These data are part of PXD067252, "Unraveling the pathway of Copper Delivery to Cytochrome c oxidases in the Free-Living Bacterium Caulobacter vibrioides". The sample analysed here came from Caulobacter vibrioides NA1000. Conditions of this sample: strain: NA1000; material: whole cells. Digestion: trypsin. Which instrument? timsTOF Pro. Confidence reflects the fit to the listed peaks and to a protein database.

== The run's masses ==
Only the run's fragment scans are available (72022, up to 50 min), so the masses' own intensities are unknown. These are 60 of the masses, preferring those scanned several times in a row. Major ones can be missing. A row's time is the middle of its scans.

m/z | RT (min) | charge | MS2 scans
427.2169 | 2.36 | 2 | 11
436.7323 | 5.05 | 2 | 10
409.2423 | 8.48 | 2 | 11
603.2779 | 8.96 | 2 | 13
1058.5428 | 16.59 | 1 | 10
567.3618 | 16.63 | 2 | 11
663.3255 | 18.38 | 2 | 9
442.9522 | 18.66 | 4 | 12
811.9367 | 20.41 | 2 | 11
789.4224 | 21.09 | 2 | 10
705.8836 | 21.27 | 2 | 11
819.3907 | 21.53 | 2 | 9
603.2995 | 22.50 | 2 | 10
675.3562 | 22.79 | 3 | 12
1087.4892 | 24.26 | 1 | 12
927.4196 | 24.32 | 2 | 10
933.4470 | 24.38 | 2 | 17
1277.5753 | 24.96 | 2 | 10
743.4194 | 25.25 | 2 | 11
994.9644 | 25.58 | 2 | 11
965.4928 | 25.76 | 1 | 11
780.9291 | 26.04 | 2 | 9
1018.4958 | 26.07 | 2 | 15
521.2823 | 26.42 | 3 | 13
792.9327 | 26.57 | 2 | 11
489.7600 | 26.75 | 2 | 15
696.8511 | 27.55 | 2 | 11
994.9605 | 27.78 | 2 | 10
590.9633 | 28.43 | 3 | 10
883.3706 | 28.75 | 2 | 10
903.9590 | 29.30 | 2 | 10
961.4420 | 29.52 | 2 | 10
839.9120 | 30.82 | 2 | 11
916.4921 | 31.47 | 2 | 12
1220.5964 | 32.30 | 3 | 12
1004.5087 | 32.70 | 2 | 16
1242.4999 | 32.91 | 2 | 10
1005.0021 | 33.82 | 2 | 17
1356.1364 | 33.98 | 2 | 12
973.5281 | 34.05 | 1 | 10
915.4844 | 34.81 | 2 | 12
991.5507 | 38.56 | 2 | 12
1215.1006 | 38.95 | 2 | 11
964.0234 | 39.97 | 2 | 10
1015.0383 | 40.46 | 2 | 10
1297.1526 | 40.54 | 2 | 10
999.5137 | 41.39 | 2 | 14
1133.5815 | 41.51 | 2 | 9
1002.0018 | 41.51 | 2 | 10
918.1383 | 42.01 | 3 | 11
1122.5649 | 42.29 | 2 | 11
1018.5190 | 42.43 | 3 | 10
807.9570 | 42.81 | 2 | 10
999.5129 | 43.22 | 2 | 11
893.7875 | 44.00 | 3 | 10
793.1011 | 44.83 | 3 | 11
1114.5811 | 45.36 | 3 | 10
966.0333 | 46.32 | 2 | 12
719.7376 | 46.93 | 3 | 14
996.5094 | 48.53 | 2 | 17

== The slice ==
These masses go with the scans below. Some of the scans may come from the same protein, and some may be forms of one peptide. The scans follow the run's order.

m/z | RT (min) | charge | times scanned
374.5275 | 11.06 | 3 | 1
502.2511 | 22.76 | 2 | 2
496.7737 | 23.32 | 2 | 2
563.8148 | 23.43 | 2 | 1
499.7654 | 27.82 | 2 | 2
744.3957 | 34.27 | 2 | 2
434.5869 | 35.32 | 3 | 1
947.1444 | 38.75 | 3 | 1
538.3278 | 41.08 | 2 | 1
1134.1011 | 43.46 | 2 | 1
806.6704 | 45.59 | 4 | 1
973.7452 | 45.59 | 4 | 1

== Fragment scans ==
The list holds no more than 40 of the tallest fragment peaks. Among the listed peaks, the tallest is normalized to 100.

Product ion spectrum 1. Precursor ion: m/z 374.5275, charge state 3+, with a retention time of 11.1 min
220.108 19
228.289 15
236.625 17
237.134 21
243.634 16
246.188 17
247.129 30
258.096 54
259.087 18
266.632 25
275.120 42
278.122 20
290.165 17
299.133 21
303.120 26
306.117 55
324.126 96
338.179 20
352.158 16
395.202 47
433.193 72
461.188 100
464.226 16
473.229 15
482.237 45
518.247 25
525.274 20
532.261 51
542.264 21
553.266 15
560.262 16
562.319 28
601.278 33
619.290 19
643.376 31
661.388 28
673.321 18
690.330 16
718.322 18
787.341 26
Peptide call: DAHHVTGSAVK
Probability: 0.90
Protein: Argininosuccinate lyase (argH, Q9A683)
Peak labels: 461.19 -> b4, 324.13 -> b3, 433.19 -> a4, 306.12 -> b3-18, 532.26 -> a5, 395.20 -> internal HVTG, 643.38 -> y7-18, 661.39 -> y7, 562.32 -> y6, 787.34 -> b8-18, 338.18 -> internal HVT, 718.32 -> b7, 690.33 -> a7, 560.26 -> b5

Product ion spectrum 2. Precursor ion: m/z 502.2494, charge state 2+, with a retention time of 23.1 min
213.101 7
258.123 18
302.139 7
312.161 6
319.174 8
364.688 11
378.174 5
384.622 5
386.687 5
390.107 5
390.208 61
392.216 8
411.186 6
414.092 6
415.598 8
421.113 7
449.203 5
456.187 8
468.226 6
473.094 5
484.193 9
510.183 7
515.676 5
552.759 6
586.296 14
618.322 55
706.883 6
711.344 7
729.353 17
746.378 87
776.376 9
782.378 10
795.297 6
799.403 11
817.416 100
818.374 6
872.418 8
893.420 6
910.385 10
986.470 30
Peptide call: WAQDLAGSR
Probability: 0.99
Protein: Argininosuccinate lyase (argH, Q9A683)
Peak labels: 817.42 -> y8, 746.38 -> y7, 390.21 -> y4, 618.32 -> y6, 258.12 -> b2, 729.35 -> y7-17, 364.69 -> y7-18^2, 799.40 -> y8-18, 319.17 -> y3

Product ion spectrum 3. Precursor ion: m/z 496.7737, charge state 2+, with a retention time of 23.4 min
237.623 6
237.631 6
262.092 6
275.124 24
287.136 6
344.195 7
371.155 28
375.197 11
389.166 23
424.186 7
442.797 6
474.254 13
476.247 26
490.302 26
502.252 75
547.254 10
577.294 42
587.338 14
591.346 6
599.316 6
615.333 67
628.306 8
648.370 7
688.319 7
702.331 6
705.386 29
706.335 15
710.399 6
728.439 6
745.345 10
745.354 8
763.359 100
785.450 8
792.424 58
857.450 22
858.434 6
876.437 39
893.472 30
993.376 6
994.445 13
Peptide call: VTSGGTPFVK
Probability: 0.99
Protein: Stomatin/prohibitin-related protein (CCNA_02619, A0A0H3CA87)
Peak labels: 792.42 -> y8, 876.44 -> y9-17, 893.47 -> y9, 705.39 -> y7, 490.30 -> y4, 648.37 -> y6, 344.20 -> y7-18^2, 591.35 -> y5
Likely co-fragmented peptide: HHNLLIGETTAER, charge 3, m/z 497.59; its peaks: 275.12 -> b2, 375.20 -> y3, 389.17 -> b3, 476.25 -> y4, 502.25 -> b4, 577.29 -> y5, 615.33 -> b5, 706.34 -> y6, 763.36 -> y7

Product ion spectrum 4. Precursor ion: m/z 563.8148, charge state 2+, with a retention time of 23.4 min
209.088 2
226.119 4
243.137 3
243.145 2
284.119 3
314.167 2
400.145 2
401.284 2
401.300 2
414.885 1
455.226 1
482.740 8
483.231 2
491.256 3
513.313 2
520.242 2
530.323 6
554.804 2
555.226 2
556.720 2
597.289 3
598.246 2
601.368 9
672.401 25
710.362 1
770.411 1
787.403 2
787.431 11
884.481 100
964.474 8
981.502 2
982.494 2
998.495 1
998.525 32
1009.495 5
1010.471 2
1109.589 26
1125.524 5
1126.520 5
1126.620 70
Peptide call: KNPDAAELIR
Probability: 0.99
Protein: Argininosuccinate lyase (argH, Q9A683)
Peak labels: 884.48 -> y8, 1126.62 -> precursor, 998.53 -> y9, 672.40 -> y6, 787.43 -> y7, 601.37 -> y5, 530.32 -> y4, 226.12 -> b2-17, 597.29 -> b6, 491.26 -> y9-17^2, 243.15 -> b2, 401.28 -> y3, 554.80 -> precursor-18^2, 513.31 -> y4-17, 314.17 -> internal AEL, 981.50 -> y9-17, 455.23 -> b4, 770.41 -> y7-17

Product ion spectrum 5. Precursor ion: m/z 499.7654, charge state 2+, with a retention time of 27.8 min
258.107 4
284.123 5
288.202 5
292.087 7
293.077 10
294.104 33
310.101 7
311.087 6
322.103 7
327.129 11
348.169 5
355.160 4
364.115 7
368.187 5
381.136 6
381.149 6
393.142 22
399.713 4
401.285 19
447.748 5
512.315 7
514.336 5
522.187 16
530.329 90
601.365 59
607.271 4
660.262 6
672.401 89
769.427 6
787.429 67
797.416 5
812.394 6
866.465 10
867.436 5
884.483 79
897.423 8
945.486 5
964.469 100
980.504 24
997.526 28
Relative to scan 4, the neutral mass is about 128.10 Da lighter. The peaks in common include that scan's y3, y4, y5, y6, y7 and y8. Moved by the same mass: scan 4's b4 to 327.13 (b3 here).
Peptide call: NPDAAELIR
Probability: 0.99
Protein: Argininosuccinate lyase (argH, Q9A683)
Peak labels: 530.33 -> y4, 672.40 -> y6, 884.48 -> y8, 787.43 -> y7, 601.37 -> y5, 401.29 -> y3, 327.13 -> b3, 866.47 -> y8-18, 310.10 -> b3-17, 512.32 -> y4-18, 381.14 -> b4-17, 284.12 -> internal PDA, 288.20 -> y2, 258.11 -> internal DAA, 355.16 -> internal PDAA

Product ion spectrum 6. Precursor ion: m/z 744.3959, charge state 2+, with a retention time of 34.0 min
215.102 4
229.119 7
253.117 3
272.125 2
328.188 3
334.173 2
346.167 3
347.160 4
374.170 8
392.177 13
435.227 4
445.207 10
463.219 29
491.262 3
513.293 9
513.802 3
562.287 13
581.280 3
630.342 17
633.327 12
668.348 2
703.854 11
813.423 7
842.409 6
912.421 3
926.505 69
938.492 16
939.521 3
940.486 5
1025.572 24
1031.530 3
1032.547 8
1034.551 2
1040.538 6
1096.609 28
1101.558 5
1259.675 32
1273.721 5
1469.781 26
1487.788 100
Peptide call: EVYAVLT(-18.01)PAASAASR
Probability: 0.80
Not ruled out: another sequence or form (0.20)
Protein: Argininosuccinate lyase (argH, Q9A683), if the peptide is right
Peak labels: 1487.79 -> precursor, 926.51 -> b9, 1259.68 -> y13, 463.22 -> b4, 1096.61 -> y12, 1025.57 -> y11, 630.34 -> y13^2, 562.29 -> b5, 392.18 -> b3, 633.33 -> y7, 445.21 -> b4-18, 513.29 -> y11^2, 374.17 -> b3-18, 813.42 -> y9, 229.12 -> b2, 435.23 -> a4, 491.26 -> y5

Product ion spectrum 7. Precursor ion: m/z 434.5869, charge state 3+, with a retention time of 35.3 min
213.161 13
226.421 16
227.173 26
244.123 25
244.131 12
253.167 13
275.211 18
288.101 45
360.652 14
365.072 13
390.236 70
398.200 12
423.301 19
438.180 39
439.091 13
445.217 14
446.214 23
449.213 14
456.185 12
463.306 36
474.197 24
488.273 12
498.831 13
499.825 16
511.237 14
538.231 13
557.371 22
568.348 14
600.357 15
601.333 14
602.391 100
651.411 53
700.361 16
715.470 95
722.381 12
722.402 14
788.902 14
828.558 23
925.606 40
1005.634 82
Peptide call: SSMAPLIVLDKK
Probability: 0.99
Protein: Glutathione hydrolase proenzyme (CCNA_00565, A0A0H3C5S0)
Peak labels: 602.39 -> y5, 715.47 -> y6, 390.24 -> y3, 651.41 -> internal PLIVLD, 288.10 -> b3-18, 925.61 -> y8, 463.31 -> y8^2, 474.20 -> b5, 828.56 -> y7, 275.21 -> y2, 700.36 -> b7, 213.16 -> internal IV, 498.83 -> y9^2, 244.13 -> internal DK, 456.19 -> b5-18

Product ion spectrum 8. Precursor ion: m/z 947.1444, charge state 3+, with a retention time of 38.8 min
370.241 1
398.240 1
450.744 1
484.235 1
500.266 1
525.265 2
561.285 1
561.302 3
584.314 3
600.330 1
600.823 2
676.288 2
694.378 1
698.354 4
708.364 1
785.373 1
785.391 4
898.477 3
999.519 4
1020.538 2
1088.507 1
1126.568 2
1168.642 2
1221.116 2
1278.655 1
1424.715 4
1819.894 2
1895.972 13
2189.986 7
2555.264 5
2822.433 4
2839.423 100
Peptide call: GGGIIGEHSVIFAGESESLTLSHSAIDR
Probability: 0.90
Protein: 4-hydroxy-tetrahydrodipicolinate reductase (dapB, Q9A2L1)
Peak labels: 2839.42 -> precursor, 2555.26 -> y24, 698.35 -> y6, 1424.72 -> b15, 999.52 -> y9, 785.39 -> y7, 561.30 -> y5, 584.31 -> b7, 898.48 -> y8, 1020.54 -> b11, 1819.89 -> y17, 708.36 -> y13^2, 398.24 -> b5, 500.27 -> y9^2, 600.33 -> y11^2

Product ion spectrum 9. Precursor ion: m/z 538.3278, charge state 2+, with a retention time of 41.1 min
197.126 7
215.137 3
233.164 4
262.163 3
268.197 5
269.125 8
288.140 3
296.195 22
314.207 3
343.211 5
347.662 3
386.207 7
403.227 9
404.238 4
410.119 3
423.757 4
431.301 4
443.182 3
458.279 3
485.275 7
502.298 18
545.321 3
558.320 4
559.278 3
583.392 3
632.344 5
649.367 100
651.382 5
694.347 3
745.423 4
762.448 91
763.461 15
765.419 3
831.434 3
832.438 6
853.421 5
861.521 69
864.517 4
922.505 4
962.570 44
Peptide call: ITVLFVVER
Probability: 0.99
Protein: Arabinose-5-phosphate isomerase (CCNA_02346, A0A0H3CA79)
Peak labels: 649.37 -> y5, 762.45 -> y6, 861.52 -> y7, 962.57 -> y8, 296.20 -> b3-18, 502.30 -> y4, 403.23 -> y3, 485.28 -> y4-17, 197.13 -> b2-18, 386.21 -> y3-17, 632.34 -> y5-17, 745.42 -> y6-17, 314.21 -> b3, 215.14 -> b2

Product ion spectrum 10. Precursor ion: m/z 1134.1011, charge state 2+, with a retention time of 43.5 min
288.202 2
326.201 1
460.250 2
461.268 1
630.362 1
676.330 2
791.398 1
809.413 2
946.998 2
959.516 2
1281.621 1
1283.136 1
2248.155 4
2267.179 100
Peptide call: FGAVGVVDNAGHLAGLITDGDLR
Probability: 0.90
Protein: Arabinose-5-phosphate isomerase (CCNA_02346, A0A0H3CA79)
Peak labels: 2267.18 -> precursor, 959.52 -> y9, 460.25 -> y4, 676.33 -> y6, 288.20 -> y2, 947.00 -> y19^2, 630.36 -> b7

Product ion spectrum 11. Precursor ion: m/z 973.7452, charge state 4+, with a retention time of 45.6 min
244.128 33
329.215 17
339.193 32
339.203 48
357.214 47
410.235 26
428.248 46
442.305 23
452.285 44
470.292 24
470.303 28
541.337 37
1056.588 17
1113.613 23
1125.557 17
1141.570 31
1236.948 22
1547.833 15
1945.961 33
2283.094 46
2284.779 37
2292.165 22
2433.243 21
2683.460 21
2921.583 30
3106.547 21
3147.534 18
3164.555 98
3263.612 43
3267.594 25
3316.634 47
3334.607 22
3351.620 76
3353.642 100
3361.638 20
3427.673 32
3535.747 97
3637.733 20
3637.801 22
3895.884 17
Peptide call: IAATLASTGTQAMFVHPAEASHGDLGMIGPDDVVLALSK
Probability: 0.60
Not ruled out: another sequence or form (0.40)
Protein: Arabinose-5-phosphate isomerase (CCNA_02346, A0A0H3CA79), if the peptide is right
Peak labels: 3535.75 -> y35, 3351.62 -> y33, 339.20 -> b4-18, 357.21 -> b4, 452.29 -> b5-18, 541.34 -> b6, 244.13 -> internal AAT, 1141.57 -> y34^3, 470.29 -> b5, 1113.61 -> y11, 442.31 -> a5, 3334.61 -> y33-17, 2292.17 -> y23, 3106.55 -> y30, 3361.64 -> b34, 329.22 -> y3-18, 1125.56 -> b23^2, 1056.59 -> y10

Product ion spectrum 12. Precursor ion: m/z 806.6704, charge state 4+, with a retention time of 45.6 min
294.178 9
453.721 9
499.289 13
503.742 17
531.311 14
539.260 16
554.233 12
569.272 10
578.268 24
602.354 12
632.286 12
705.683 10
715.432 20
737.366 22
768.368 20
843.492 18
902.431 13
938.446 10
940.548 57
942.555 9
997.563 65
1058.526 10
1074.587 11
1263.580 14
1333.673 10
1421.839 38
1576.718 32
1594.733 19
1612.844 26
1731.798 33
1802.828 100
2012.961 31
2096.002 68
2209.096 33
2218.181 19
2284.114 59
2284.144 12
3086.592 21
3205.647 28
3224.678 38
Peptide call: HMDGLLTHTAGEVMTHAPLTIGPGALAAEALK
Probability: 0.99
Protein: Arabinose-5-phosphate isomerase (CCNA_02346, A0A0H3CA79)
Peak labels: 1802.83 -> b17, 2096.00 -> b20-18, 997.56 -> y11, 2284.11 -> b22, 940.55 -> y10, 1421.84 -> y15, 1731.80 -> b16, 2209.10 -> b21-18, 1576.72 -> b15-18, 2012.96 -> b19, 3086.59 -> y31, 715.43 -> y7, 768.37 -> b7, 2218.18 -> y23, 1594.73 -> b15, 843.49 -> y9, 503.74 -> b9^2, 539.26 -> b10^2, 531.31 -> y5, 1263.58 -> b12, 499.29 -> y11^2, 602.35 -> y6, 554.23 -> b5, 632.29 -> b12^2

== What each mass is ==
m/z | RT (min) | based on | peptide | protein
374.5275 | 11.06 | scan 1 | DAHHVTGSAVK | argH
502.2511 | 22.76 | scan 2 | WAQDLAGSR | argH
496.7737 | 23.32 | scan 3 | VTSGGTPFVK | Stomatin/prohibitin-related protein (A0A0H3CA87)
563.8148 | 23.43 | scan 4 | KNPDAAELIR | argH
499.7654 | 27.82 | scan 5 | NPDAAELIR | argH
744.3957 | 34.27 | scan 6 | EVYAVLT(-18.01)PAASAASR (uncertain) | argH, if the peptide is right
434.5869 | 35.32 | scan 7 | SSMAPLIVLDKK | Glutathione hydrolase proenzyme (A0A0H3C5S0)
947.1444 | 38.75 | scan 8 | GGGIIGEHSVIFAGESESLTLSHSAIDR | dapB
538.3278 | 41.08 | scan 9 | ITVLFVVER | Arabinose-5-phosphate isomerase (A0A0H3CA79)
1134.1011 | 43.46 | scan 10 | FGAVGVVDNAGHLAGLITDGDLR | Arabinose-5-phosphate isomerase (A0A0H3CA79)
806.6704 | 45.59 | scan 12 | HMDGLLTHTAGEVMTHAPLTIGPGALAAEALK | Arabinose-5-phosphate isomerase (A0A0H3CA79)
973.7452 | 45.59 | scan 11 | IAATLASTGTQAMFVHPAEASHGDLGMIGPDDVVLALSK (uncertain) | Arabinose-5-phosphate isomerase (A0A0H3CA79), if the peptide is right

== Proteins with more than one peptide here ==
- Scans 1, 2, 4 and 5: 4 peptides of Argininosuccinate lyase (argH, Q9A683). These scans cover residues 28-36, 281-290 and 381-391 of its 455 residues. Scan 6 may belong here too.
- Scans 9, 10 and 12: 3 peptides of Arabinose-5-phosphate isomerase (CCNA_02346, A0A0H3CA79). These scans cover residues 230-252, 254-285 and 292-300 of its 318 residues. Scan 11 may belong here too.